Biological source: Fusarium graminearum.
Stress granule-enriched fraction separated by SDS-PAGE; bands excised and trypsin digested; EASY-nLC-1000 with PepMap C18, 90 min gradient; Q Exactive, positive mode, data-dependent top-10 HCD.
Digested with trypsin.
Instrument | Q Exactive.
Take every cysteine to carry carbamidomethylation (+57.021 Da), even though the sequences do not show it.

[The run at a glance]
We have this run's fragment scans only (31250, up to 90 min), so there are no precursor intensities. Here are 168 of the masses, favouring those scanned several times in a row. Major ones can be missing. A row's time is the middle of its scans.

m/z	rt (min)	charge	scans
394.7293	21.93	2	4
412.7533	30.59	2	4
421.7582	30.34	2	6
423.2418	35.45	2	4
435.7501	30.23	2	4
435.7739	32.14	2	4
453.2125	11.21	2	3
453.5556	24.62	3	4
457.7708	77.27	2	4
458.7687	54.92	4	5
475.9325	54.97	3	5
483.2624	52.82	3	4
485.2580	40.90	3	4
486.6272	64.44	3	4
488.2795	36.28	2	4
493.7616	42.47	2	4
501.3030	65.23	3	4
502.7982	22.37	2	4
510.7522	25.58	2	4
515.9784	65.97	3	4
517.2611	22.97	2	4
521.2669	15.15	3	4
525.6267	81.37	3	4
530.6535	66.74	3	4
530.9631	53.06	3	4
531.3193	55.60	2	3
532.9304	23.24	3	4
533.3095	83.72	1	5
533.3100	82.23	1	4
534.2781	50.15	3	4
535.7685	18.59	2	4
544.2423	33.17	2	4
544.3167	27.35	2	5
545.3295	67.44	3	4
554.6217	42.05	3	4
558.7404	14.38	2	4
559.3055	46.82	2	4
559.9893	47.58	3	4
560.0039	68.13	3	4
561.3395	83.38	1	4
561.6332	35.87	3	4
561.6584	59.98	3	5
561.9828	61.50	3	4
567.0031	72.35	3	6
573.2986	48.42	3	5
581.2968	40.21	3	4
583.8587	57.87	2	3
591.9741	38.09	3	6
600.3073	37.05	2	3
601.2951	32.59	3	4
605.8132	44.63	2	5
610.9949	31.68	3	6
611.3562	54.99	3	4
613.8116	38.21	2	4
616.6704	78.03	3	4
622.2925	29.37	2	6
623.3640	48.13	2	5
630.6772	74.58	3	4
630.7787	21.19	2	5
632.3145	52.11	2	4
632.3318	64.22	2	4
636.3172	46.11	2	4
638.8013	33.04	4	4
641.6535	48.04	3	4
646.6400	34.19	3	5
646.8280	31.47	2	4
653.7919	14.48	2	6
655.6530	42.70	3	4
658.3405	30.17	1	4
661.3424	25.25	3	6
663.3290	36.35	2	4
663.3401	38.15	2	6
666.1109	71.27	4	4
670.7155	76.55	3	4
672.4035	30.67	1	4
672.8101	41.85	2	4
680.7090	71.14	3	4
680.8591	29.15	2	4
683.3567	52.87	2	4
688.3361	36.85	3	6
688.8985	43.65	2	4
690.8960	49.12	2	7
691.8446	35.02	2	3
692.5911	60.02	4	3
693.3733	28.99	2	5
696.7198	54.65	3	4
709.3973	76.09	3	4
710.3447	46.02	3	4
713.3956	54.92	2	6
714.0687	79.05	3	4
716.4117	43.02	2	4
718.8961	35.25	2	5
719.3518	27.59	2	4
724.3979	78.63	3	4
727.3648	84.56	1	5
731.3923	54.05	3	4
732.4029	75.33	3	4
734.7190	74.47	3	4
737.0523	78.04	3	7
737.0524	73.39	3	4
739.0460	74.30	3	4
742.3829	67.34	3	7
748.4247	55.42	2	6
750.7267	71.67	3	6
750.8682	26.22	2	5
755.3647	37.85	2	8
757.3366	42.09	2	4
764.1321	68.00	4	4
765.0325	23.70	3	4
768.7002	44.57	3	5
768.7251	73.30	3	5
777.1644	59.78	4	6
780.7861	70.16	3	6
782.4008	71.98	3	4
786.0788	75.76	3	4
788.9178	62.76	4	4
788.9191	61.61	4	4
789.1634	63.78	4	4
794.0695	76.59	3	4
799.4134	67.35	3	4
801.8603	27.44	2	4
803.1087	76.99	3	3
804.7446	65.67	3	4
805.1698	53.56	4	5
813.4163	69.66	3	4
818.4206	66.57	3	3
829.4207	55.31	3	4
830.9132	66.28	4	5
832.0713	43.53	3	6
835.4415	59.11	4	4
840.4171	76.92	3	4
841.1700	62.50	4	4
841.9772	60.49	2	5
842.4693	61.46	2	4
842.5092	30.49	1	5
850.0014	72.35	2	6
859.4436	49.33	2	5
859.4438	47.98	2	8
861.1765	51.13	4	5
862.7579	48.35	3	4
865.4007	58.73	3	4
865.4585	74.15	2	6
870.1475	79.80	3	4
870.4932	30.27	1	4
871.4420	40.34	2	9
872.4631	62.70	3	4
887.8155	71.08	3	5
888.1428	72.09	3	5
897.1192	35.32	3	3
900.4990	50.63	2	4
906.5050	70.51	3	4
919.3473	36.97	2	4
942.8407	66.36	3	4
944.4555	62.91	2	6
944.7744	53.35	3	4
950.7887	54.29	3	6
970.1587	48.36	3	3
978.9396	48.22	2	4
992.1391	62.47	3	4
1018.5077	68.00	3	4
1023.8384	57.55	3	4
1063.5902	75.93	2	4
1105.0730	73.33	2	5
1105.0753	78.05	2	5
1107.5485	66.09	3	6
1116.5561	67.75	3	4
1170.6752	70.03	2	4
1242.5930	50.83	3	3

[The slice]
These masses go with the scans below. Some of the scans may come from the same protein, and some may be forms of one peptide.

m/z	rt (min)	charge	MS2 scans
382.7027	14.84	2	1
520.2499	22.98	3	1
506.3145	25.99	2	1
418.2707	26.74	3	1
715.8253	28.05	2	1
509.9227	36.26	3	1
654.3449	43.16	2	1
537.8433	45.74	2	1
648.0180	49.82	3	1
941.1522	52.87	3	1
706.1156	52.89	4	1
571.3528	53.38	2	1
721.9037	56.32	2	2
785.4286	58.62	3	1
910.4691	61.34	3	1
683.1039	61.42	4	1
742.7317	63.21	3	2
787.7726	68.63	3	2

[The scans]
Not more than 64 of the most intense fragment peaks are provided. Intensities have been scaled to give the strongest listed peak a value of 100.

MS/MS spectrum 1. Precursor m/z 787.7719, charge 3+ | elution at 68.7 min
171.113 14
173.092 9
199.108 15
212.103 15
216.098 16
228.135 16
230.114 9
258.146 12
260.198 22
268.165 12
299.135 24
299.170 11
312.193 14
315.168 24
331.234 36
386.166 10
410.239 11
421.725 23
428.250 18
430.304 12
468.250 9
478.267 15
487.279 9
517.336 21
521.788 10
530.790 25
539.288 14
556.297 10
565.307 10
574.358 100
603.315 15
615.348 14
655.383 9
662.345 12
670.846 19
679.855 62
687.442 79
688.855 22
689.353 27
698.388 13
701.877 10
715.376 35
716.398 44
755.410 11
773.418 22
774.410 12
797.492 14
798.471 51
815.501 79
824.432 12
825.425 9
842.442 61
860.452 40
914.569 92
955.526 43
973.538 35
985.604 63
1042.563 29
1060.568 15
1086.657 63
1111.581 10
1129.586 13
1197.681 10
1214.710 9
Assignment: TPIGSFLGSLSSQTAVQLGSVAIK
Reliability: good
Close rivals: PTIGSFLGSLSSQTAVQLGSVAIK, speculative
The order of two neighbouring residues is in doubt.
Source protein: Acetyl-CoA acetyltransferase ERG10, cytosolic (ERG10, I1RY81, Gibberella zeae)
Ions assigned for the leading candidate:
171.113 14 a2
173.092 9 TA internal
199.108 15 b2
212.103 15 QT-H2O internal
216.098 16 SQ internal
228.135 16 VQ internal
230.114 9 QT internal
258.146 12 IGS internal
260.198 22 y2
268.165 12 PIG internal
299.135 24 none
299.170 11 AVQ internal
312.193 14 b3
315.168 24 GSVA internal
331.234 36 y3
386.166 10 none
410.239 11 none
421.725 23 none
428.250 18 none
430.304 12 y4
468.250 9 none
478.267 15 none
487.279 9 none
517.336 21 y5
521.788 10 none
530.790 25 none
539.288 14 none
556.297 10 none
565.307 10 none
574.358 100 y6
603.315 15 b6
615.348 14 PIGSFL internal
655.383 9 none
662.345 12 none
670.846 19 none
679.855 62 none
687.442 79 y7
688.855 22 none
689.353 27 none
698.388 13 b7-H2O
701.877 10 none
715.376 35 none
716.398 44 b7
755.410 11 b8-H2O
773.418 22 b8
774.410 12 none
797.492 14 y8-H2O
798.471 51 y8-NH3
815.501 79 y8
824.432 12 none
825.425 9 none
842.442 61 b9-H2O
860.452 40 b9
914.569 92 y9
955.526 43 b10-H2O
973.538 35 b10
985.604 63 y10
1042.563 29 b11-H2O
1060.568 15 b11
1086.657 63 y11
1111.581 10 none
1129.586 13 b12-H2O
1197.681 10 y12-NH3
1214.710 9 y12

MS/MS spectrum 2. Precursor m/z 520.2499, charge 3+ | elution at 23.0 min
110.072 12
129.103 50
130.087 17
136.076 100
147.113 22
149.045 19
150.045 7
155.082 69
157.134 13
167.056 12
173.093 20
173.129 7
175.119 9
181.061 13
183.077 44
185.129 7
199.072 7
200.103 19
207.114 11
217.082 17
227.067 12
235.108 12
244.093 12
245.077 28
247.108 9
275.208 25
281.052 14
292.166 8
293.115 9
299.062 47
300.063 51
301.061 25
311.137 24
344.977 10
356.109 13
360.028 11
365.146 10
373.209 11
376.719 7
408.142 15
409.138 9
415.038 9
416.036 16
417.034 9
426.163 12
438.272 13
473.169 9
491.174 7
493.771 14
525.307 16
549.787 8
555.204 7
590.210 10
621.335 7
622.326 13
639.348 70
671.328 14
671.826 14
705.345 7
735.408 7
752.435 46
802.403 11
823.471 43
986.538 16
Assignment: EAQDEYAINSYKK
Reliability: firm
Source protein: Acetyl-CoA acetyltransferase ERG10, cytosolic (ERG10, I1RY81, Gibberella zeae)
Ions assigned:
110.072 12 none
129.103 50 y1-H2O
130.087 17 y1-NH3
136.076 100 imm Y
147.113 22 y1
149.045 19 none
150.045 7 none
155.082 69 none
157.134 13 AI-CO internal
167.056 12 none
173.093 20 a2
173.129 7 none
175.119 9 none
181.061 13 none
183.077 44 b2-H2O
185.129 7 AI internal
199.072 7 none
200.103 19 AQ internal
207.114 11 YA-CO internal
217.082 17 DE-CO internal
227.067 12 DE-H2O internal
235.108 12 YA internal
244.093 12 QD internal
245.077 28 DE internal
247.108 9 none
275.208 25 y2
281.052 14 none
292.166 8 YK internal
293.115 9 EY internal
299.062 47 none
300.063 51 none
301.061 25 none
311.137 24 b3-H2O
344.977 10 none
356.109 13 none
360.028 11 none
365.146 10 NSY internal
373.209 11 none
376.719 7 y6++
408.142 15 DEY internal
409.138 9 none
415.038 9 none
416.036 16 none
417.034 9 none
426.163 12 b4-H2O
438.272 13 y3
473.169 9 none
491.174 7 none
493.771 14 y8++
525.307 16 y4
549.787 8 y9-NH3++
555.204 7 b5-H2O
590.210 10 none
621.335 7 y5-H2O
622.326 13 y5-NH3
639.348 70 y5
671.328 14 y11-NH3++
671.826 14 y11-NH3++ iso1
705.345 7 none
735.408 7 y6-NH3
752.435 46 y6
802.403 11 none
823.471 43 y7
986.538 16 y8

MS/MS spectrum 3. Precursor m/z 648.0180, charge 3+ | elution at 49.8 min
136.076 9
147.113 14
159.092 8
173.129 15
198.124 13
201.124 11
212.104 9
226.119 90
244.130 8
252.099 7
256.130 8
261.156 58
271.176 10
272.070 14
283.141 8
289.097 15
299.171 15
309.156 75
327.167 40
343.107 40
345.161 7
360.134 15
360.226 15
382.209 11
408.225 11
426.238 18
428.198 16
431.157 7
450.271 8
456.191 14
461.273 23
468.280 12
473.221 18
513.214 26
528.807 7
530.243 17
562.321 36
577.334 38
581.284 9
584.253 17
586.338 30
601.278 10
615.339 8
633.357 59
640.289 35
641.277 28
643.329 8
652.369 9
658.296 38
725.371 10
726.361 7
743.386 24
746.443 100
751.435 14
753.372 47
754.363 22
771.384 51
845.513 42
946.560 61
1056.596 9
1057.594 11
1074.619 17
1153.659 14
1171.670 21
Assignment: QCALGAGLPQTVIATTVNK
Reliability: firm
Source protein: Acetyl-CoA acetyltransferase ERG10, cytosolic (ERG10, I1RY81, Gibberella zeae)
Ions assigned:
136.076 9 none
147.113 14 y1
159.092 8 none
173.129 15 TV-CO internal
198.124 13 PQ-CO internal
201.124 11 TV internal
212.104 9 none
226.119 90 PQ internal
244.130 8 y2-NH3
252.099 7 none
256.130 8 none
261.156 58 y2
271.176 10 none
272.070 14 b2-NH3
283.141 8 none
289.097 15 b2
299.171 15 LGAG internal
309.156 75 PQT-H2O internal
327.167 40 PQT internal
343.107 40 b3-NH3
345.161 7 CAL internal
360.134 15 b3
360.226 15 y3
382.209 11 none
408.225 11 none
426.238 18 PQTV internal
428.198 16 none
431.157 7 none
450.271 8 none
456.191 14 b4-NH3
461.273 23 y4
468.280 12 none
473.221 18 b4
513.214 26 b5-NH3
528.807 7 y10-H2O++
530.243 17 b5
562.321 36 y5
577.334 38 y11-H2O++
581.284 9 none
584.253 17 b6-NH3
586.338 30 y11++
601.278 10 b6
615.339 8 none
633.357 59 y6
640.289 35 b7-H2O
641.277 28 b7-NH3
643.329 8 none
652.369 9 none
658.296 38 b7
725.371 10 none
726.361 7 none
743.386 24 a8
746.443 100 y7
751.435 14 none
753.372 47 b8-H2O
754.363 22 b8-NH3
771.384 51 b8
845.513 42 y8
946.560 61 y9
1056.596 9 none
1057.594 11 y10-NH3
1074.619 17 y10
1153.659 14 y11-H2O
1171.670 21 y11

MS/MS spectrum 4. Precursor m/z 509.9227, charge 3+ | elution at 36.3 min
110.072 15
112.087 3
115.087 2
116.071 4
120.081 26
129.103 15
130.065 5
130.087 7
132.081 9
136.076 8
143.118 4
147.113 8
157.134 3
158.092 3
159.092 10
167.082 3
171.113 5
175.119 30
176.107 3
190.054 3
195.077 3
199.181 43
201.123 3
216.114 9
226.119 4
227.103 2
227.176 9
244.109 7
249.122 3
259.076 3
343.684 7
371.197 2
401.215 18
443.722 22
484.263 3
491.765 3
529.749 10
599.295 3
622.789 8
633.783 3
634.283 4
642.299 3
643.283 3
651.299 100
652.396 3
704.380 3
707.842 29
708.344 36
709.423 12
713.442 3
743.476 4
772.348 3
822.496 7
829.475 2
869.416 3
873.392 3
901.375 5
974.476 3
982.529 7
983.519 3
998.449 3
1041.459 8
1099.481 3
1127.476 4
Assignment: ILGWGDAEREPER
Reliability: firm
Source protein: Acetyl-CoA acetyltransferase ERG10, cytosolic (ERG10, I1RY81, Gibberella zeae)
Ions assigned:
110.072 15 none
112.087 3 imm R-NH3
115.087 2 none
116.071 4 none
120.081 26 none
129.103 15 none
130.065 5 none
130.087 7 none
132.081 9 none
136.076 8 none
143.118 4 LG-CO internal
147.113 8 none
157.134 3 none
158.092 3 y1-NH3
159.092 10 imm W
167.082 3 none
171.113 5 LG internal
175.119 30 y1
176.107 3 none
190.054 3 none
195.077 3 none
199.181 43 a2
201.123 3 none
216.114 9 GW-CO internal
226.119 4 none
227.103 2 EP internal
227.176 9 b2
244.109 7 GW internal
249.122 3 none
259.076 3 none
343.684 7 y5++
371.197 2 none
401.215 18 y3
443.722 22 y7++
484.263 3 none
491.765 3 none
529.749 10 y9++
599.295 3 none
622.789 8 y10++
633.783 3 none
634.283 4 none
642.299 3 y11-H2O++
643.283 3 none
651.299 100 y11++
652.396 3 none
704.380 3 none
707.842 29 y12++
708.344 36 y12++ iso1
709.423 12 none
713.442 3 none
743.476 4 none
772.348 3 none
822.496 7 none
829.475 2 none
869.416 3 y7-NH3
873.392 3 none
901.375 5 none
974.476 3 none
982.529 7 none
983.519 3 none
998.449 3 none
1041.459 8 y9-NH3
1099.481 3 none
1127.476 4 none

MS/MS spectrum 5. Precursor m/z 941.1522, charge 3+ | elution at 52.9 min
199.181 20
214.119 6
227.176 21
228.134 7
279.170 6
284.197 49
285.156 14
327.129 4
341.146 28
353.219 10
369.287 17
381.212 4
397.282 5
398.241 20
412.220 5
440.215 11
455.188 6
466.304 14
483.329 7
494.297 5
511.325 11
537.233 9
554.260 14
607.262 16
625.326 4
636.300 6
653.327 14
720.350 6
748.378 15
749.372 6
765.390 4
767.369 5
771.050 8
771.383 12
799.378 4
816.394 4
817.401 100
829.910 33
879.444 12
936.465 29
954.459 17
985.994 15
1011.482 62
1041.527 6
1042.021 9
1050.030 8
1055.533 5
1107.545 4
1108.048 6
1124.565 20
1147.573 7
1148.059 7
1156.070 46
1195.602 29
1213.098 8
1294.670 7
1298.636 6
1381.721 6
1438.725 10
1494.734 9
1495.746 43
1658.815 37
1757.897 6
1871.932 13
Assignment: ILGLNPDQVNVYGGSVAIGHPLGCSGAR
Reliability: firm
Source protein: Acetyl-CoA acetyltransferase ERG10, cytosolic (ERG10, I1RY81, Gibberella zeae)
Ions assigned:
199.181 20 a2
214.119 6 VN internal
227.176 21 b2
228.134 7 LN internal
279.170 6 none
284.197 49 b3
285.156 14 GLN internal
327.129 4 NPD internal
341.146 28 PDQ internal
353.219 10 none
369.287 17 a4
381.212 4 none
397.282 5 b4
398.241 20 LGLN internal
412.220 5 none
440.215 11 LNPD internal
455.188 6 NPDQ internal
466.304 14 none
483.329 7 a5
494.297 5 b5-NH3
511.325 11 b5
537.233 9 none
554.260 14 PDQVN internal
607.262 16 y6
625.326 4 none
636.300 6 none
653.327 14 PDQVNV internal
720.350 6 y7
748.378 15 y16++
749.372 6 none
765.390 4 none
767.369 5 none
771.050 8 none
771.383 12 none
799.378 4 none
816.394 4 none
817.401 100 y8
829.910 33 y17++
879.444 12 y18++
936.465 29 y19++
954.459 17 y9
985.994 15 y20++
1011.482 62 y10
1041.527 6 none
1042.021 9 none
1050.030 8 y21++
1055.533 5 none
1107.545 4 y22++
1108.048 6 y22++ iso1
1124.565 20 y11
1147.573 7 none
1148.059 7 none
1156.070 46 y23++
1195.602 29 y12
1213.098 8 y24++
1294.670 7 y13
1298.636 6 none
1381.721 6 none
1438.725 10 y15
1494.734 9 none
1495.746 43 y16
1658.815 37 y17
1757.897 6 none
1871.932 13 y19

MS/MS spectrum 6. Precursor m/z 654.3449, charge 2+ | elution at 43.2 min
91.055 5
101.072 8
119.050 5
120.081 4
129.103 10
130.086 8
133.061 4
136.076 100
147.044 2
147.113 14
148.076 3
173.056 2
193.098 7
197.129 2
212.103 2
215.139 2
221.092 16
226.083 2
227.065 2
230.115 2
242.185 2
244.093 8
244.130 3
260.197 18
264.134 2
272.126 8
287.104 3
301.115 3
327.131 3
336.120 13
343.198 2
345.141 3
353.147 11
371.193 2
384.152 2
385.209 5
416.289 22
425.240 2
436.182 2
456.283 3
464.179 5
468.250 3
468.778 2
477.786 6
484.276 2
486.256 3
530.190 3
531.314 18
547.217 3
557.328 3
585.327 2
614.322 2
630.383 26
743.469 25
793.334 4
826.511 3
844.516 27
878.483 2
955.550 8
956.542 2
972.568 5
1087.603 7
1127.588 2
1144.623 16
Assignment: YGDQTLVDGVLK
Reliability: firm
Source protein: Acetyl-CoA acetyltransferase ERG10, cytosolic (ERG10, I1RY81, Gibberella zeae)
Ions assigned:
91.055 5 none
101.072 8 imm Q
119.050 5 none
120.081 4 none
129.103 10 y1-H2O
130.086 8 y1-NH3
133.061 4 none
136.076 100 imm Y
147.044 2 none
147.113 14 y1
148.076 3 none
173.056 2 GD internal
193.098 7 a2
197.129 2 TL-H2O internal
212.103 2 QT-H2O internal
215.139 2 TL internal
221.092 16 b2
226.083 2 none
227.065 2 none
230.115 2 QT internal
242.185 2 y2-H2O
244.093 8 DQ internal
244.130 3 none
260.197 18 y2
264.134 2 none
272.126 8 VDG internal
287.104 3 none
301.115 3 GDQ internal
327.131 3 DQT-H2O internal
336.120 13 b3
343.198 2 QTL internal
345.141 3 DQT internal
353.147 11 none
371.193 2 VDGV internal
384.152 2 none
385.209 5 LVDG internal
416.289 22 y4
425.240 2 none
436.182 2 a4
456.283 3 none
464.179 5 b4
468.250 3 none
468.778 2 none
477.786 6 y9-H2O++
484.276 2 none
486.256 3 none
530.190 3 none
531.314 18 y5
547.217 3 b5-H2O
557.328 3 none
585.327 2 none
614.322 2 none
630.383 26 y6
743.469 25 y7
793.334 4 none
826.511 3 y8-H2O
844.516 27 y8
878.483 2 none
955.550 8 y9-NH3
956.542 2 none
972.568 5 y9
1087.603 7 y10
1127.588 2 y11-NH3
1144.623 16 y11

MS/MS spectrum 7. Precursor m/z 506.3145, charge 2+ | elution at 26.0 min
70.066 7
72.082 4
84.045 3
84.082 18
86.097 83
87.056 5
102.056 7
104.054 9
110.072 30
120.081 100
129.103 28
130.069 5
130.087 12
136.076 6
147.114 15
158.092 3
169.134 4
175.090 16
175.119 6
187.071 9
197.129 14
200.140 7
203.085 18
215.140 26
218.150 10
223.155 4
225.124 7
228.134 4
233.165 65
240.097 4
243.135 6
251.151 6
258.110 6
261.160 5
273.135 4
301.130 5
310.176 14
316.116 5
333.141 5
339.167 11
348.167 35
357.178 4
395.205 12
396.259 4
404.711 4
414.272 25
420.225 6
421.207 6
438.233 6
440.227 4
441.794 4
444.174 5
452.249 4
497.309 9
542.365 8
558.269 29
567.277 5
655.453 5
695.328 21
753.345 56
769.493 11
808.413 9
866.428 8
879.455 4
Assignment: ELNLKPVAK
Reliability: firm
Source protein: Acetyl-CoA acetyltransferase ERG10, cytosolic (ERG10, I1RY81, Gibberella zeae)
Ions assigned:
70.066 7 imm P
72.082 4 imm V
84.045 3 imm E-H2O
84.082 18 imm K-NH3
86.097 83 imm L/I
87.056 5 imm N
102.056 7 a1
104.054 9 none
110.072 30 none
120.081 100 none
129.103 28 y1-H2O
130.069 5 none
130.087 12 y1-NH3
136.076 6 none
147.114 15 y1
158.092 3 none
169.134 4 none
175.090 16 none
175.119 6 none
187.071 9 none
197.129 14 none
200.140 7 y2-H2O
203.085 18 none
215.140 26 a2
218.150 10 y2
223.155 4 none
225.124 7 b2-H2O
228.134 4 none
233.165 65 none
240.097 4 none
243.135 6 b2
251.151 6 none
258.110 6 none
261.160 5 none
273.135 4 none
301.130 5 none
310.176 14 none
316.116 5 none
333.141 5 none
339.167 11 b3-H2O
348.167 35 none
357.178 4 b3
395.205 12 none
396.259 4 y4-H2O
404.711 4 none
414.272 25 y4
420.225 6 none
421.207 6 none
438.233 6 none
440.227 4 none
441.794 4 y8++
444.174 5 none
452.249 4 b4-H2O
497.309 9 precursor-H2O++
542.365 8 y5
558.269 29 none
567.277 5 none
655.453 5 y6
695.328 21 none
753.345 56 none
769.493 11 y7
808.413 9 none
866.428 8 none
879.455 4 none
Probably co-isolated: MALHYYGR (2+), giving y1 (175.119) | b2 (203.085) | y3 (395.205) | y4 (558.269) | y5 (695.328) | y6 (808.413) | y7 (879.455)

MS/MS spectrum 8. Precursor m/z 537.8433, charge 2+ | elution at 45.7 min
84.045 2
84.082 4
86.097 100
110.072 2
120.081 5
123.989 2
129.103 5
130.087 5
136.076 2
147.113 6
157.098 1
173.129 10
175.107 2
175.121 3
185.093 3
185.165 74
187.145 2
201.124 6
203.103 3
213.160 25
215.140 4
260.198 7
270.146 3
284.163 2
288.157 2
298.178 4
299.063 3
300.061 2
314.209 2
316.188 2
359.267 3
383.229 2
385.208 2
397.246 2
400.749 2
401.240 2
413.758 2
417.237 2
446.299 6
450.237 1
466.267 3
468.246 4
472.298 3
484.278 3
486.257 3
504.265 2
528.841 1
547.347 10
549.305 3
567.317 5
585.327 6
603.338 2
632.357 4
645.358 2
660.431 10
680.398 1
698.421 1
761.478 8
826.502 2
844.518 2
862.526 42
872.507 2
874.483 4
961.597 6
Assignment: IVTTLTSVLK
Reliability: firm
Source protein: Acetyl-CoA acetyltransferase ERG10, cytosolic (ERG10, I1RY81, Gibberella zeae)
Ions assigned:
84.045 2 none
84.082 4 imm K-NH3
86.097 100 imm L/I
110.072 2 none
120.081 5 none
123.989 2 none
129.103 5 y1-H2O
130.087 5 y1-NH3
136.076 2 none
147.113 6 y1
157.098 1 none
173.129 10 VT-CO internal
175.107 2 TT-CO internal
175.121 3 none
185.093 3 TT-H2O internal
185.165 74 a2
187.145 2 TL-CO internal
201.124 6 VT internal
203.103 3 TT internal
213.160 25 b2
215.140 4 TL internal
260.198 7 y2
270.146 3 TSV-H2O internal
284.163 2 none
288.157 2 TSV internal
298.178 4 TTL-H2O internal
299.063 3 none
300.061 2 none
314.209 2 b3
316.188 2 TTL internal
359.267 3 y3
383.229 2 none
385.208 2 none
397.246 2 b4-H2O
400.749 2 none
401.240 2 LTSV internal
413.758 2 none
417.237 2 TTLT internal
446.299 6 y4
450.237 1 none
466.267 3 none
468.246 4 none
472.298 3 y9-H2O++
484.278 3 none
486.257 3 none
504.265 2 none
528.841 1 precursor-H2O++
547.347 10 y5
549.305 3 none
567.317 5 none
585.327 6 none
603.338 2 none
632.357 4 none
645.358 2 none
660.431 10 y6
680.398 1 none
698.421 1 none
761.478 8 y7
826.502 2 none
844.518 2 y8-H2O
862.526 42 y8
872.507 2 none
874.483 4 none
961.597 6 y9

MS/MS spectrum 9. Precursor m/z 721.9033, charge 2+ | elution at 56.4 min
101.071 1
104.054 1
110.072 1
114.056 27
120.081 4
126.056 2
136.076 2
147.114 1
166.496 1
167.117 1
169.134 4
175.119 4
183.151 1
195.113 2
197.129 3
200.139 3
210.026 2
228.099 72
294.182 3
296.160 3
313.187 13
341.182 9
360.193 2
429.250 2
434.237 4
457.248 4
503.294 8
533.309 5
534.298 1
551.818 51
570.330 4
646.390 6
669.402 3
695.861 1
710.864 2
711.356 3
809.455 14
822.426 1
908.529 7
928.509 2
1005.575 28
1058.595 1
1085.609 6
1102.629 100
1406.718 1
Assignment: [Acetyl]-ANLPPVYIVSTAR
Reliability: firm
Source protein: Acetyl-CoA acetyltransferase ERG10, cytosolic (ERG10, I1RY81, Gibberella zeae)
Ions assigned:
101.071 1 none
104.054 1 none
110.072 1 none
114.056 27 b1
120.081 4 none
126.056 2 none
136.076 2 imm Y
147.114 1 none
166.496 1 none
167.117 1 PP-CO internal
169.134 4 PV-CO internal
175.119 4 y1
183.151 1 none
195.113 2 PP internal
197.129 3 PV internal
200.139 3 none
210.026 2 none
228.099 72 b2
294.182 3 PPV internal
296.160 3 none
313.187 13 a3
341.182 9 b3
360.193 2 PVY internal
429.250 2 none
434.237 4 y4
457.248 4 PPVY internal
503.294 8 y9++
533.309 5 y5
534.298 1 none
551.818 51 y10++
570.330 4 PPVYI internal
646.390 6 y6
669.402 3 PPVYIV internal
695.861 1 none
710.864 2 none
711.356 3 none
809.455 14 y7
822.426 1 none
908.529 7 y8
928.509 2 none
1005.575 28 y9
1058.595 1 none
1085.609 6 y10-NH3
1102.629 100 y10
1406.718 1 none

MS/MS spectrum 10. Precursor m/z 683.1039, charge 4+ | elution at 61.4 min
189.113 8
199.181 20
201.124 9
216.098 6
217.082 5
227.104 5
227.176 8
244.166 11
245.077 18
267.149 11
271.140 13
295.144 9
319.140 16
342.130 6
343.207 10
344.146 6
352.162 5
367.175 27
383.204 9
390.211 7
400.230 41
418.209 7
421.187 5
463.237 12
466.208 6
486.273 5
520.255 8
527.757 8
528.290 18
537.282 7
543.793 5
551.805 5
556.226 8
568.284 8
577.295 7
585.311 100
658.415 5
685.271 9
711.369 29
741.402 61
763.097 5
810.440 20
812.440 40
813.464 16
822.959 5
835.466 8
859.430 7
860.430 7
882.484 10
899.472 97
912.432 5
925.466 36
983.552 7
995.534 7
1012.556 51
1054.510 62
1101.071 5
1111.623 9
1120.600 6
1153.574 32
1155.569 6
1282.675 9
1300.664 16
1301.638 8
Assignment: AGIKPEDVDEVFFGNVLSAGVGQGPAR
Reliability: firm
Source protein: Acetyl-CoA acetyltransferase ERG10, cytosolic (ERG10, I1RY81, Gibberella zeae)
Ions assigned:
189.113 8 none
199.181 20 none
201.124 9 LS internal
216.098 6 SAG internal
217.082 5 ED-CO internal
227.104 5 PE internal
227.176 8 none
244.166 11 none
245.077 18 ED internal
267.149 11 FF-CO internal
271.140 13 GNV internal
295.144 9 FF internal
319.140 16 FGN internal
342.130 6 PED internal
343.207 10 y3
344.146 6 EDV internal
352.162 5 none
367.175 27 none
383.204 9 y4-NH3
390.211 7 none
400.230 41 y4
418.209 7 FGNV internal
421.187 5 none
463.237 12 b9++
466.208 6 FFGN internal
486.273 5 none
520.255 8 none
527.757 8 b10++
528.290 18 y5
537.282 7 none
543.793 5 none
551.805 5 none
556.226 8 PEDVD internal
568.284 8 y6-NH3
577.295 7 b11++
585.311 100 y6
658.415 5 none
685.271 9 PEDVDE internal
711.369 29 b7
741.402 61 y8
763.097 5 none
810.440 20 b8
812.440 40 y9
813.464 16 none
822.959 5 none
835.466 8 none
859.430 7 b16++
860.430 7 none
882.484 10 none
899.472 97 y10
912.432 5 none
925.466 36 b9
983.552 7 none
995.534 7 y11-NH3
1012.556 51 y11
1054.510 62 b10
1101.071 5 none
1111.623 9 y12
1120.600 6 none
1153.574 32 b11
1155.569 6 none
1282.675 9 none
1300.664 16 none
1301.638 8 none

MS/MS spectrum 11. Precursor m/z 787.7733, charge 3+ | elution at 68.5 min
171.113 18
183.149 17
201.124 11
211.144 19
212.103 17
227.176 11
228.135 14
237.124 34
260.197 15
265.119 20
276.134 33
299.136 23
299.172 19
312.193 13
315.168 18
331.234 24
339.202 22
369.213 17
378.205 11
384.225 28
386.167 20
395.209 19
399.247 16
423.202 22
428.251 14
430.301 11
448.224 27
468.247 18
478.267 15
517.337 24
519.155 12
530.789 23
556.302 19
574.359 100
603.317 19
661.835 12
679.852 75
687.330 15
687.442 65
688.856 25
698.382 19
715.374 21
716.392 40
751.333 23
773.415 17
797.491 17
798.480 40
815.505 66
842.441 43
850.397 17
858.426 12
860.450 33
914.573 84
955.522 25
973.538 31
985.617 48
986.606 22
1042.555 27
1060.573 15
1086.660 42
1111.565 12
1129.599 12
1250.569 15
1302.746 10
Same precursor as scan 1 and at about the same time. The peaks in common include that scan's y4, y5, y6, y7, y8, y9, y10 and y11.
Assignment: TPIGSFLGSLSSQTAVQLGSVAIK
Reliability: good
Source protein: Acetyl-CoA acetyltransferase ERG10, cytosolic (ERG10, I1RY81, Gibberella zeae)
Ions assigned:
171.113 18 a2
183.149 17 PI-CO internal
201.124 11 SL internal
211.144 19 PI internal
212.103 17 none
227.176 11 none
228.135 14 VQ internal
237.124 34 none
260.197 15 y2
265.119 20 none
276.134 33 none
299.136 23 none
299.172 19 AVQ internal
312.193 13 b3
315.168 18 GSVA internal
331.234 24 y3
339.202 22 none
369.213 17 b4
378.205 11 none
384.225 28 none
386.167 20 none
395.209 19 none
399.247 16 y8-H2O++
423.202 22 none
428.251 14 none
430.301 11 y4
448.224 27 none
468.247 18 none
478.267 15 none
517.337 24 y5
519.155 12 none
530.789 23 none
556.302 19 none
574.359 100 y6
603.317 19 b6
661.835 12 none
679.852 75 none
687.330 15 none
687.442 65 y7
688.856 25 none
698.382 19 b7-H2O
715.374 21 none
716.392 40 b7
751.333 23 none
773.415 17 b8
797.491 17 y8-H2O
798.480 40 y8-NH3
815.505 66 y8
842.441 43 b9-H2O
850.397 17 none
858.426 12 none
860.450 33 b9
914.573 84 y9
955.522 25 b10-H2O
973.538 31 b10
985.617 48 y10
986.606 22 none
1042.555 27 b11-H2O
1060.573 15 b11
1086.660 42 y11
1111.565 12 none
1129.599 12 b12-H2O
1250.569 15 none
1302.746 10 none

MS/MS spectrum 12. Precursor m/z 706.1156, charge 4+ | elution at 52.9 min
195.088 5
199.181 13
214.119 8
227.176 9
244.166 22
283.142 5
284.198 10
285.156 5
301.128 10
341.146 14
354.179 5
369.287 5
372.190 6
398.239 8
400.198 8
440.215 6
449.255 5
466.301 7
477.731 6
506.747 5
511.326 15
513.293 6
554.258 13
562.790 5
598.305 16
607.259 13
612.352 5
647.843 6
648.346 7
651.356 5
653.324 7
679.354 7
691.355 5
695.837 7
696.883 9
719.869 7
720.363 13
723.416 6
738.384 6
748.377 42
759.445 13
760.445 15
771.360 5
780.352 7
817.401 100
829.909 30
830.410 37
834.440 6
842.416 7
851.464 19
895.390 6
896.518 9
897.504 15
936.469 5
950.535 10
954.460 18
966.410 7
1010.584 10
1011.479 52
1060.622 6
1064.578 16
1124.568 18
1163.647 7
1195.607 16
Same neutral mass as scan 5, in a different charge state and at about the same time. The peaks in common include scan 5's y8, y9, y10, y11, y12, y16++, y17++ and y19++.
Assignment: ILGLNPDQVNVYGGSVAIGHPLGCSGAR
Reliability: firm
Source protein: Acetyl-CoA acetyltransferase ERG10, cytosolic (ERG10, I1RY81, Gibberella zeae)
Ions assigned:
195.088 5 GH internal
199.181 13 a2
214.119 8 VN internal
227.176 9 b2
244.166 22 none
283.142 5 none
284.198 10 b3
285.156 5 GLN internal
301.128 10 none
341.146 14 PDQ internal
354.179 5 none
369.287 5 none
372.190 6 none
398.239 8 LGLN internal
400.198 8 y8-H2O++
440.215 6 LNPD internal
449.255 5 none
466.301 7 none
477.731 6 y9++
506.747 5 none
511.326 15 b5
513.293 6 none
554.258 13 PDQVN internal
562.790 5 y11++
598.305 16 y12++
607.259 13 y6
612.352 5 none
647.843 6 y13++
648.346 7 y13++ iso1
651.356 5 none
653.324 7 PDQVNV internal
679.354 7 none
691.355 5 y14++
695.837 7 none
696.883 9 none
719.869 7 y15++
720.363 13 none
723.416 6 none
738.384 6 none
748.377 42 y16++
759.445 13 none
760.445 15 none
771.360 5 none
780.352 7 none
817.401 100 y8
829.909 30 y17++
830.410 37 y17++ iso1
834.440 6 b8-NH3
842.416 7 none
851.464 19 b8
895.390 6 none
896.518 9 none
897.504 15 none
936.469 5 y19++
950.535 10 b9
954.460 18 y9
966.410 7 none
1010.584 10 none
1011.479 52 y10
1060.622 6 none
1064.578 16 b10
1124.568 18 y11
1163.647 7 b11
1195.607 16 y12

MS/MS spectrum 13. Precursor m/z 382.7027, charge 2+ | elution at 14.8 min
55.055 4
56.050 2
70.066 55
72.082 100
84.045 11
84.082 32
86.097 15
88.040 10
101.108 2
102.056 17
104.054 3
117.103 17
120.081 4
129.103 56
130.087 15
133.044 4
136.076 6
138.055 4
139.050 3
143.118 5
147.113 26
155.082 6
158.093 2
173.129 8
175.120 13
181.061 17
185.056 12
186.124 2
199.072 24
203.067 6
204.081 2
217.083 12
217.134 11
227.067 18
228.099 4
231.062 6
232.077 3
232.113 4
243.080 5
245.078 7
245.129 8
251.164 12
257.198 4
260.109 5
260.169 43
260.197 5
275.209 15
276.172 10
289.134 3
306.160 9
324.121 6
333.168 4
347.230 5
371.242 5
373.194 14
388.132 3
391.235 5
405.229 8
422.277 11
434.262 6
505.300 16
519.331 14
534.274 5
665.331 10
Assignment: VCASSLK
Reliability: firm
Source protein: Acetyl-CoA acetyltransferase ERG10, cytosolic (ERG10, I1RY81, Gibberella zeae)
Ions assigned:
55.055 4 none
56.050 2 none
70.066 55 none
72.082 100 imm V
84.045 11 none
84.082 32 imm K-NH3
86.097 15 imm L/I
88.040 10 none
101.108 2 imm K
102.056 17 none
104.054 3 none
117.103 17 none
120.081 4 none
129.103 56 y1-H2O
130.087 15 y1-NH3
133.044 4 imm C(cam)
136.076 6 none
138.055 4 none
139.050 3 none
143.118 5 none
147.113 26 y1
155.082 6 none
158.093 2 none
173.129 8 none
175.120 13 none
181.061 17 none
185.056 12 none
186.124 2 none
199.072 24 none
203.067 6 none
204.081 2 none
217.083 12 none
217.134 11 none
227.067 18 none
228.099 4 none
231.062 6 none
232.077 3 none
232.113 4 a2
243.080 5 none
245.078 7 none
245.129 8 none
251.164 12 none
257.198 4 none
260.109 5 b2
260.169 43 none
260.197 5 y2
275.209 15 none
276.172 10 none
289.134 3 none
306.160 9 none
324.121 6 none
333.168 4 y6++
347.230 5 y3
371.242 5 none
373.194 14 none
388.132 3 none
391.235 5 none
405.229 8 none
422.277 11 none
434.262 6 y4
505.300 16 y5
519.331 14 none
534.274 5 none
665.331 10 y6

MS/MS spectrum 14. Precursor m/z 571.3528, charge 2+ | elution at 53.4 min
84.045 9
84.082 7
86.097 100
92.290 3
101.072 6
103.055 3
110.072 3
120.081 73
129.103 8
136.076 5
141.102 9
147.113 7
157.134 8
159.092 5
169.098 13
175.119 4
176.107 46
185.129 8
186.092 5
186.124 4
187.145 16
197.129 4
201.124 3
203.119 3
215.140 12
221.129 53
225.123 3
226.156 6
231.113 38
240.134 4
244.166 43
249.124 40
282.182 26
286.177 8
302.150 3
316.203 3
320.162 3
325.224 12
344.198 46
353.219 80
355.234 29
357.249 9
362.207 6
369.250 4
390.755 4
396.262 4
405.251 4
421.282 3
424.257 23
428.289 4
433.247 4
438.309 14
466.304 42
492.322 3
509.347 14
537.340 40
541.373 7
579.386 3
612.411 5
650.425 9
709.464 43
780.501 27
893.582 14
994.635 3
Assignment: FTIAPALAIPK
Reliability: firm
Source protein: Acetyl-CoA acetyltransferase ERG10, cytosolic (ERG10, I1RY81, Gibberella zeae)
Ions assigned:
84.045 9 none
84.082 7 imm K-NH3
86.097 100 imm L/I
92.290 3 none
101.072 6 none
103.055 3 none
110.072 3 none
120.081 73 imm F
129.103 8 y1-H2O
136.076 5 none
141.102 9 AP-CO internal
147.113 7 y1
157.134 8 IA-CO internal
159.092 5 none
169.098 13 AP internal
175.119 4 none
176.107 46 none
185.129 8 IA internal
186.092 5 none
186.124 4 none
187.145 16 TI-CO internal
197.129 4 TI-H2O internal
201.124 3 none
203.119 3 none
215.140 12 TI internal
221.129 53 a2
225.123 3 none
226.156 6 y2-H2O
231.113 38 b2-H2O
240.134 4 APA internal
244.166 43 y2
249.124 40 b2
282.182 26 IAP internal
286.177 8 TIA internal
302.150 3 none
316.203 3 none
320.162 3 none
325.224 12 none
344.198 46 b3-H2O
353.219 80 IAPA internal
355.234 29 y7++
357.249 9 y3
362.207 6 b3
369.250 4 ALAI internal
390.755 4 y8++
396.262 4 none
405.251 4 a4
421.282 3 none
424.257 23 none
428.289 4 y4
433.247 4 b4
438.309 14 none
466.304 42 PALAI internal
492.322 3 none
509.347 14 none
537.340 40 none
541.373 7 y5
579.386 3 none
612.411 5 y6
650.425 9 none
709.464 43 y7
780.501 27 y8
893.582 14 y9
994.635 3 y10

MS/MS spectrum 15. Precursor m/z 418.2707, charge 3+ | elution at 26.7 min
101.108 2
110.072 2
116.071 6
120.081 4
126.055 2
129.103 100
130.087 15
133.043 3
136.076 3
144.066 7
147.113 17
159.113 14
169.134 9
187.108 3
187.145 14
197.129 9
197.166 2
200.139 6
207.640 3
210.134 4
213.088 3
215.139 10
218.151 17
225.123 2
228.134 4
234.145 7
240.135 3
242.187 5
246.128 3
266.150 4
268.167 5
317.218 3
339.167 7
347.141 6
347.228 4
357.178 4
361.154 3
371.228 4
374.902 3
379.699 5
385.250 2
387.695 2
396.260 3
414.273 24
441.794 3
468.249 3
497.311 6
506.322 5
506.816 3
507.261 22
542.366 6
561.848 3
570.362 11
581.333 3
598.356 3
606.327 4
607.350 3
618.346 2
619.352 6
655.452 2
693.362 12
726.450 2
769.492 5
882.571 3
Against scan 7, the neutral mass is about 241.18 Da heavier. Shared peaks include that scan's y1, y2, y4, y5, y6, y7 and y8++. Shifted by that mass: that scan's b3 to 598.356 (b5 here).
Assignment: LKELNLKPVAK
Reliability: firm
Source protein: Acetyl-CoA acetyltransferase ERG10, cytosolic (ERG10, I1RY81, Gibberella zeae)
Ions assigned:
101.108 2 imm K
110.072 2 none
116.071 6 none
120.081 4 none
126.055 2 none
129.103 100 y1-H2O
130.087 15 y1-NH3
133.043 3 none
136.076 3 none
144.066 7 none
147.113 17 y1
159.113 14 y3++
169.134 9 none
187.108 3 none
187.145 14 none
197.129 9 none
197.166 2 none
200.139 6 y2-H2O
207.640 3 y4++
210.134 4 none
213.088 3 none
215.139 10 none
218.151 17 y2
225.123 2 none
228.134 4 none
234.145 7 b4-NH3++
240.135 3 none
242.187 5 b2
246.128 3 none
266.150 4 none
268.167 5 PVA internal
317.218 3 y3
339.167 7 ELN-H2O internal
347.141 6 none
347.228 4 none
357.178 4 ELN internal
361.154 3 none
371.228 4 b3
374.902 3 none
379.699 5 none
385.250 2 y7++
387.695 2 none
396.260 3 y4-H2O
414.273 24 y4
441.794 3 y8++
468.249 3 none
497.311 6 y9-H2O++
506.322 5 none
506.816 3 none
507.261 22 none
542.366 6 y5
561.848 3 y10-NH3++
570.362 11 y10++
581.333 3 b5-NH3
598.356 3 b5
606.327 4 none
607.350 3 none
618.346 2 none
619.352 6 none
655.452 2 y6
693.362 12 none
726.450 2 none
769.492 5 y7
882.571 3 y8

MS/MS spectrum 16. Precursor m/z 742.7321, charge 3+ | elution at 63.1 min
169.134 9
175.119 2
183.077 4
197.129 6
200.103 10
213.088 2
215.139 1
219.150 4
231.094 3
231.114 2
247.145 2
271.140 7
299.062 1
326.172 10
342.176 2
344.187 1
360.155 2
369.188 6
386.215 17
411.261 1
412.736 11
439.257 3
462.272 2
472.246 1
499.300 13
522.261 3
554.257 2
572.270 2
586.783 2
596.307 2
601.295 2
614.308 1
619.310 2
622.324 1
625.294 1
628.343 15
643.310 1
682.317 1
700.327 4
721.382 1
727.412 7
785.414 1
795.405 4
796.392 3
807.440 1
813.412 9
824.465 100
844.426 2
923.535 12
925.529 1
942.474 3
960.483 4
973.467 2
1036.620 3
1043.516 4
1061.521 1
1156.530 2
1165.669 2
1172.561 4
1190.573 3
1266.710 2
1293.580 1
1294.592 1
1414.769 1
Assignment: AQAATEAGLFTEIVPVEIPGGR
Reliability: firm
Source protein: Acetyl-CoA acetyltransferase ERG10, cytosolic (ERG10, I1RY81, Gibberella zeae)
Ions assigned:
169.134 9 VP-CO internal
175.119 2 y1
183.077 4 b2-NH3
197.129 6 VP internal
200.103 10 b2
213.088 2 none
215.139 1 none
219.150 4 none
231.094 3 none
231.114 2 none
247.145 2 none
271.140 7 b3
299.062 1 none
326.172 10 PVE internal
342.176 2 b4
344.187 1 none
360.155 2 none
369.188 6 y4-NH3
386.215 17 y4
411.261 1 none
412.736 11 y8++
439.257 3 EIVP internal
462.272 2 y9++
472.246 1 none
499.300 13 y5
522.261 3 none
554.257 2 b6-H2O
572.270 2 b6
586.783 2 none
596.307 2 none
601.295 2 none
614.308 1 none
619.310 2 none
622.324 1 none
625.294 1 b7-H2O
628.343 15 y6
643.310 1 b7
682.317 1 b8-H2O
700.327 4 b8
721.382 1 none
727.412 7 y7
785.414 1 a9
795.405 4 b9-H2O
796.392 3 b9-NH3
807.440 1 y8-NH3
813.412 9 b9
824.465 100 y8
844.426 2 none
923.535 12 y9
925.529 1 none
942.474 3 b10-H2O
960.483 4 b10
973.467 2 none
1036.620 3 y10
1043.516 4 b11-H2O
1061.521 1 b11
1156.530 2 none
1165.669 2 y11
1172.561 4 b12-H2O
1190.573 3 b12
1266.710 2 y12
1293.580 1 none
1294.592 1 none
1414.769 1 none

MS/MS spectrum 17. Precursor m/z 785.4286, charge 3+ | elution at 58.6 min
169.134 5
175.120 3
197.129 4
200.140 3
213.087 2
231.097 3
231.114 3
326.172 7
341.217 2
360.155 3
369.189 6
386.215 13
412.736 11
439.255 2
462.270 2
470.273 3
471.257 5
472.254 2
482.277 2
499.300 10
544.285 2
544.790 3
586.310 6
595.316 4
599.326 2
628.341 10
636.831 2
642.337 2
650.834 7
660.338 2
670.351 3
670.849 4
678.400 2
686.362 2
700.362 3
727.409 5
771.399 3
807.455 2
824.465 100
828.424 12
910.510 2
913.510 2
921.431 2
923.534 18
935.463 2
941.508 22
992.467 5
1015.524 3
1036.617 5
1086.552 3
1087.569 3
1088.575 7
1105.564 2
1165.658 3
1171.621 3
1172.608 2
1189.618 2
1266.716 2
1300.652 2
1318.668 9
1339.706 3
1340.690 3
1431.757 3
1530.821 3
Relative to scan 16, the neutral mass is about 128.09 Da heavier. Shared peaks include that scan's y7, y8, y8++, y9, y9++, y10, y11 and y12. Moved by the same mass: scan 16's b4 to 470.273 (b5 here), b6 to 700.362 (b7 here), b7 to 771.399 (b8 here), b8 to 828.424 (b9 here), b9 to 941.508 (b10 here).
Assignment: KAQAATEAGLFTEIVPVEIPGGR
Reliability: firm
Source protein: Acetyl-CoA acetyltransferase ERG10, cytosolic (ERG10, I1RY81, Gibberella zeae)
Ions assigned:
169.134 5 VP-CO internal
175.120 3 y1
197.129 4 VP internal
200.140 3 b2
213.087 2 TE-H2O internal
231.097 3 TE internal
231.114 3 none
326.172 7 PVE internal
341.217 2 none
360.155 3 none
369.189 6 y4-NH3
386.215 13 y4
412.736 11 y8++
439.255 2 EIVP internal
462.270 2 y9++
470.273 3 b5
471.257 5 b10++
472.254 2 none
482.277 2 y5-NH3
499.300 10 y5
544.285 2 none
544.790 3 b11++
586.310 6 b12-H2O++
595.316 4 b12++
599.326 2 none
628.341 10 y6
636.831 2 none
642.337 2 none
650.834 7 b13-H2O++
660.338 2 none
670.351 3 none
670.849 4 none
678.400 2 none
686.362 2 none
700.362 3 b7
727.409 5 y7
771.399 3 b8
807.455 2 none
824.465 100 y8
828.424 12 b9
910.510 2 none
913.510 2 a10
921.431 2 none
923.534 18 y9
935.463 2 none
941.508 22 b10
992.467 5 none
1015.524 3 none
1036.617 5 y10
1086.552 3 none
1087.569 3 none
1088.575 7 b11
1105.564 2 none
1165.658 3 y11
1171.621 3 b12-H2O
1172.608 2 b12-NH3
1189.618 2 b12
1266.716 2 y12
1300.652 2 b13-H2O
1318.668 9 b13
1339.706 3 none
1340.690 3 none
1431.757 3 b14
1530.821 3 b15

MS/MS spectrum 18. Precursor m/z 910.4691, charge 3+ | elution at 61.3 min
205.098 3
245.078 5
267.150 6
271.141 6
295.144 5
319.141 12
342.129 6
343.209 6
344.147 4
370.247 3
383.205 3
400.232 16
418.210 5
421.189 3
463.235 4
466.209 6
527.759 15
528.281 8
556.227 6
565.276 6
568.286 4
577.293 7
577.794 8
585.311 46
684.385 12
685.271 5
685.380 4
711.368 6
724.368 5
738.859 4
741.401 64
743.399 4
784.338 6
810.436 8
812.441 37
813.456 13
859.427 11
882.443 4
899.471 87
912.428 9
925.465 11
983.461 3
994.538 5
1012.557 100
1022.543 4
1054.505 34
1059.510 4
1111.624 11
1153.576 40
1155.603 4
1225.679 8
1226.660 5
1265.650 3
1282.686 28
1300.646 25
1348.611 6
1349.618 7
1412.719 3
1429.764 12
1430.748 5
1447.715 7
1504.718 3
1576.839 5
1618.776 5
Same neutral mass as scan 10, in a different charge state and at about the same time. Shared peaks include scan 10's y3, y4, y6, y8, y9, y10, y11 and y12.
Assignment: AGIKPEDVDEVFFGNVLSAGVGQGPAR
Reliability: firm
Source protein: Acetyl-CoA acetyltransferase ERG10, cytosolic (ERG10, I1RY81, Gibberella zeae)
Ions assigned:
205.098 3 FG internal
245.078 5 ED internal
267.150 6 FF-CO internal
271.141 6 GNV internal
295.144 5 FF internal
319.141 12 FGN internal
342.129 6 PED internal
343.209 6 y3
344.147 4 EDV internal
370.247 3 b4
383.205 3 y4-NH3
400.232 16 y4
418.210 5 FGNV internal
421.189 3 none
463.235 4 b9++
466.209 6 FFGN internal
527.759 15 b10++
528.281 8 none
556.227 6 PEDVD internal
565.276 6 none
568.286 4 y6-NH3
577.293 7 b11++
577.794 8 b11++ iso1
585.311 46 y6
684.385 12 y7
685.271 5 PEDVDE internal
685.380 4 none
711.368 6 b7
724.368 5 b13++
738.859 4 none
741.401 64 y8
743.399 4 none
784.338 6 none
810.436 8 b8
812.441 37 y9
813.456 13 none
859.427 11 b16++
882.443 4 y10-NH3
899.471 87 y10
912.428 9 none
925.465 11 b9
983.461 3 none
994.538 5 y11-H2O
1012.557 100 y11
1022.543 4 none
1054.505 34 b10
1059.510 4 none
1111.624 11 y12
1153.576 40 b11
1155.603 4 none
1225.679 8 y13
1226.660 5 none
1265.650 3 y14-NH3
1282.686 28 y14
1300.646 25 b12
1348.611 6 none
1349.618 7 none
1412.719 3 y15-NH3
1429.764 12 y15
1430.748 5 none
1447.715 7 b13
1504.718 3 b14
1576.839 5 y16
1618.776 5 b15

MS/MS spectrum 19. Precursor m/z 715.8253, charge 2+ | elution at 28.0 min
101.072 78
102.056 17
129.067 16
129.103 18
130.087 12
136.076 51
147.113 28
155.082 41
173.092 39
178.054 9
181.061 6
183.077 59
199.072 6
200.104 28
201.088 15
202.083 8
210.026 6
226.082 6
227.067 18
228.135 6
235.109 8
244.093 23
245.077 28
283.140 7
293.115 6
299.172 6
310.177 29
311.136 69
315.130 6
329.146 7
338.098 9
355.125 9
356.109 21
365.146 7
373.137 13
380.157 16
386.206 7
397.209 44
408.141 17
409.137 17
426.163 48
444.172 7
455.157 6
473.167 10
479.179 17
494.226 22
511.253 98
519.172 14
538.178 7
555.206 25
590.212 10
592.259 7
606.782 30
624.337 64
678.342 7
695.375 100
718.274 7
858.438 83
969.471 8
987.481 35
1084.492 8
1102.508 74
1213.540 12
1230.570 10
Relative to scan 2, the neutral mass is about 128.09 Da lighter. The peaks in common include scan 2's y1. Shifted by that mass: that scan's y3 to 310.177 (y2 here), y4 to 397.209 (y3 here), y5 to 511.253 (y4 here), y6 to 624.337 (y5 here), y7 to 695.375 (y6 here).
Assignment: EAQDEYAINSYK
Reliability: firm
Source protein: Acetyl-CoA acetyltransferase ERG10, cytosolic (ERG10, I1RY81, Gibberella zeae)
Ions assigned:
101.072 78 imm Q
102.056 17 a1
129.067 16 none
129.103 18 y1-H2O
130.087 12 y1-NH3
136.076 51 imm Y
147.113 28 y1
155.082 41 none
173.092 39 a2
178.054 9 none
181.061 6 none
183.077 59 b2-H2O
199.072 6 none
200.104 28 AQ internal
201.088 15 b2
202.083 8 NS internal
210.026 6 none
226.082 6 none
227.067 18 DE-H2O internal
228.135 6 IN internal
235.109 8 YA internal
244.093 23 QD internal
245.077 28 DE internal
283.140 7 none
293.115 6 EY internal
299.172 6 AIN internal
310.177 29 y2
311.136 69 b3-H2O
315.130 6 AQD internal
329.146 7 b3
338.098 9 none
355.125 9 QDE-H2O internal
356.109 21 none
365.146 7 NSY internal
373.137 13 QDE internal
380.157 16 none
386.206 7 AINS internal
397.209 44 y3
408.141 17 DEY internal
409.137 17 none
426.163 48 b4-H2O
444.172 7 b4
455.157 6 none
473.167 10 none
479.179 17 DEYA internal
494.226 22 y4-NH3
511.253 98 y4
519.172 14 none
538.178 7 none
555.206 25 b5-H2O
590.212 10 none
592.259 7 none
606.782 30 y10-H2O++
624.337 64 y5
678.342 7 y6-NH3
695.375 100 y6
718.274 7 b6-H2O
858.438 83 y7
969.471 8 y8-H2O
987.481 35 y8
1084.492 8 y9-H2O
1102.508 74 y9
1213.540 12 y10-NH3
1230.570 10 y10

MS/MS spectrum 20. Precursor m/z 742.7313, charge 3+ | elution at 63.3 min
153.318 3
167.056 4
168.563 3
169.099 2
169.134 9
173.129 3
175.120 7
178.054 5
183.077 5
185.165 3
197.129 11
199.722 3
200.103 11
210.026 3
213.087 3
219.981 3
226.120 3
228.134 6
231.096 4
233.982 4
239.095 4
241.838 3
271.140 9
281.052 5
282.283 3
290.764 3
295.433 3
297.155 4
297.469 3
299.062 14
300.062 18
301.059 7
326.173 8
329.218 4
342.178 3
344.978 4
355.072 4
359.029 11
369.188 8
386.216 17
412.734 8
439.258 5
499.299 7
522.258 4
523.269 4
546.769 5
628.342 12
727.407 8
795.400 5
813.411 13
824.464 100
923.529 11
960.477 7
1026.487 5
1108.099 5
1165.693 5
The same precursor as scan 16 and at about the same time. Recurring here: that scan's y1, y4, y5, y6, y7, y8, y8++ and y9.
Assignment: AQAATEAGLFTEIVPVEIPGGR
Reliability: firm
Source protein: Acetyl-CoA acetyltransferase ERG10, cytosolic (ERG10, I1RY81, Gibberella zeae)
Ions assigned:
153.318 3 none
167.056 4 none
168.563 3 none
169.099 2 none
169.134 9 VP-CO internal
173.129 3 none
175.120 7 y1
178.054 5 none
183.077 5 b2-NH3
185.165 3 none
197.129 11 VP internal
199.722 3 none
200.103 11 b2
210.026 3 none
213.087 3 TE-H2O internal
219.981 3 none
226.120 3 none
228.134 6 none
231.096 4 TE internal
233.982 4 none
239.095 4 none
241.838 3 none
271.140 9 b3
281.052 5 none
282.283 3 none
290.764 3 none
295.433 3 none
297.155 4 none
297.469 3 none
299.062 14 none
300.062 18 none
301.059 7 none
326.173 8 PVE internal
329.218 4 none
342.178 3 b4
344.978 4 none
355.072 4 none
359.029 11 none
369.188 8 y4-NH3
386.216 17 y4
412.734 8 y8++
439.258 5 EIVP internal
499.299 7 y5
522.258 4 none
523.269 4 none
546.769 5 none
628.342 12 y6
727.407 8 y7
795.400 5 b9-H2O
813.411 13 b9
824.464 100 y8
923.529 11 y9
960.477 7 b10
1026.487 5 none
1108.099 5 none
1165.693 5 none

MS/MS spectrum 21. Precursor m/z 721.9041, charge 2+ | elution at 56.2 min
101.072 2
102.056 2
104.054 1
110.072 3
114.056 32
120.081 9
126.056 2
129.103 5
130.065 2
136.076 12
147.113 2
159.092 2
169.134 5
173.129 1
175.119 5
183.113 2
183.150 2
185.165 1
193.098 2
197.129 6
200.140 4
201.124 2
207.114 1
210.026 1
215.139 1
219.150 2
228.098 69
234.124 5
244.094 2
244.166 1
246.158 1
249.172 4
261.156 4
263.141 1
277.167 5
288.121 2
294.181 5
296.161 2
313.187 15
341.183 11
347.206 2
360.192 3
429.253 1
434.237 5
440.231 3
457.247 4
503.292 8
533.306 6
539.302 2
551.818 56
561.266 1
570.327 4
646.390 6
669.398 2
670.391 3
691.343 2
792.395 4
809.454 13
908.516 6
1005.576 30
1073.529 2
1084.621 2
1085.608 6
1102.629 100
Same precursor as scan 9 and at about the same time. The peaks in common include scan 9's y5, y6, y7, y8, y9, y9++, y10 and y10++.
Assignment: [Acetyl]-ANLPPVYIVSTAR
Reliability: firm
Source protein: Acetyl-CoA acetyltransferase ERG10, cytosolic (ERG10, I1RY81, Gibberella zeae)
Ions assigned:
101.072 2 none
102.056 2 none
104.054 1 none
110.072 3 none
114.056 32 b1
120.081 9 none
126.056 2 none
129.103 5 none
130.065 2 none
136.076 12 imm Y
147.113 2 none
159.092 2 none
169.134 5 PV-CO internal
173.129 1 none
175.119 5 y1
183.113 2 none
183.150 2 none
185.165 1 none
193.098 2 none
197.129 6 PV internal
200.140 4 none
201.124 2 none
207.114 1 none
210.026 1 none
215.139 1 none
219.150 2 none
228.098 69 b2
234.124 5 none
244.094 2 none
244.166 1 none
246.158 1 y2
249.172 4 none
261.156 4 none
263.141 1 VY internal
277.167 5 none
288.121 2 none
294.181 5 PPV internal
296.161 2 none
313.187 15 a3
341.183 11 b3
347.206 2 y3
360.192 3 PVY internal
429.253 1 none
434.237 5 y4
440.231 3 none
457.247 4 PPVY internal
503.292 8 y9++
533.306 6 y5
539.302 2 none
551.818 56 y10++
561.266 1 none
570.327 4 PPVYI internal
646.390 6 y6
669.398 2 PPVYIV internal
670.391 3 none
691.343 2 none
792.395 4 none
809.454 13 y7
908.516 6 y8
1005.576 30 y9
1073.529 2 none
1084.621 2 y10-H2O
1085.608 6 y10-NH3
1102.629 100 y10

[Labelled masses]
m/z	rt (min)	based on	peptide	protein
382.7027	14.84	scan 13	VCASSLK	ERG10
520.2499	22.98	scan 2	EAQDEYAINSYKK	ERG10
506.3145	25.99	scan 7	ELNLKPVAK	ERG10
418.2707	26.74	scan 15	LKELNLKPVAK	ERG10
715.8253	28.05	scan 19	EAQDEYAINSYK	ERG10
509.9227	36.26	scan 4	ILGWGDAEREPER	ERG10
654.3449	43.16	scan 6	YGDQTLVDGVLK	ERG10
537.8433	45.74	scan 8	IVTTLTSVLK	ERG10
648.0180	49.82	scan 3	QCALGAGLPQTVIATTVNK	ERG10
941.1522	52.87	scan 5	ILGLNPDQVNVYGGSVAIGHPLGCSGAR	ERG10
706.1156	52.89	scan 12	ILGLNPDQVNVYGGSVAIGHPLGCSGAR	ERG10
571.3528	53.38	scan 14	FTIAPALAIPK	ERG10
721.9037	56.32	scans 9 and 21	[Acetyl]-ANLPPVYIVSTAR	ERG10
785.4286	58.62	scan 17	KAQAATEAGLFTEIVPVEIPGGR	ERG10
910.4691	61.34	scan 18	AGIKPEDVDEVFFGNVLSAGVGQGPAR	ERG10
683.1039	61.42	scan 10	AGIKPEDVDEVFFGNVLSAGVGQGPAR	ERG10
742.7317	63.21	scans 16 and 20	AQAATEAGLFTEIVPVEIPGGR	ERG10
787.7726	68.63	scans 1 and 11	TPIGSFLGSLSSQTAVQLGSVAIK	ERG10

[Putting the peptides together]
- Scans 1, 2, 3, 4, 5, 6, 7, 8, 9, 10, 11, 12, 13, 14, 15, 16, 17, 18, 19, 20 and 21: 16 peptides of Acetyl-CoA acetyltransferase ERG10, cytosolic (ERG10, I1RY81, Gibberella zeae). These scans cover residues 2-38, 44-96, 137-148, 176-210, 267-301 and 332-369 of its 396 residues.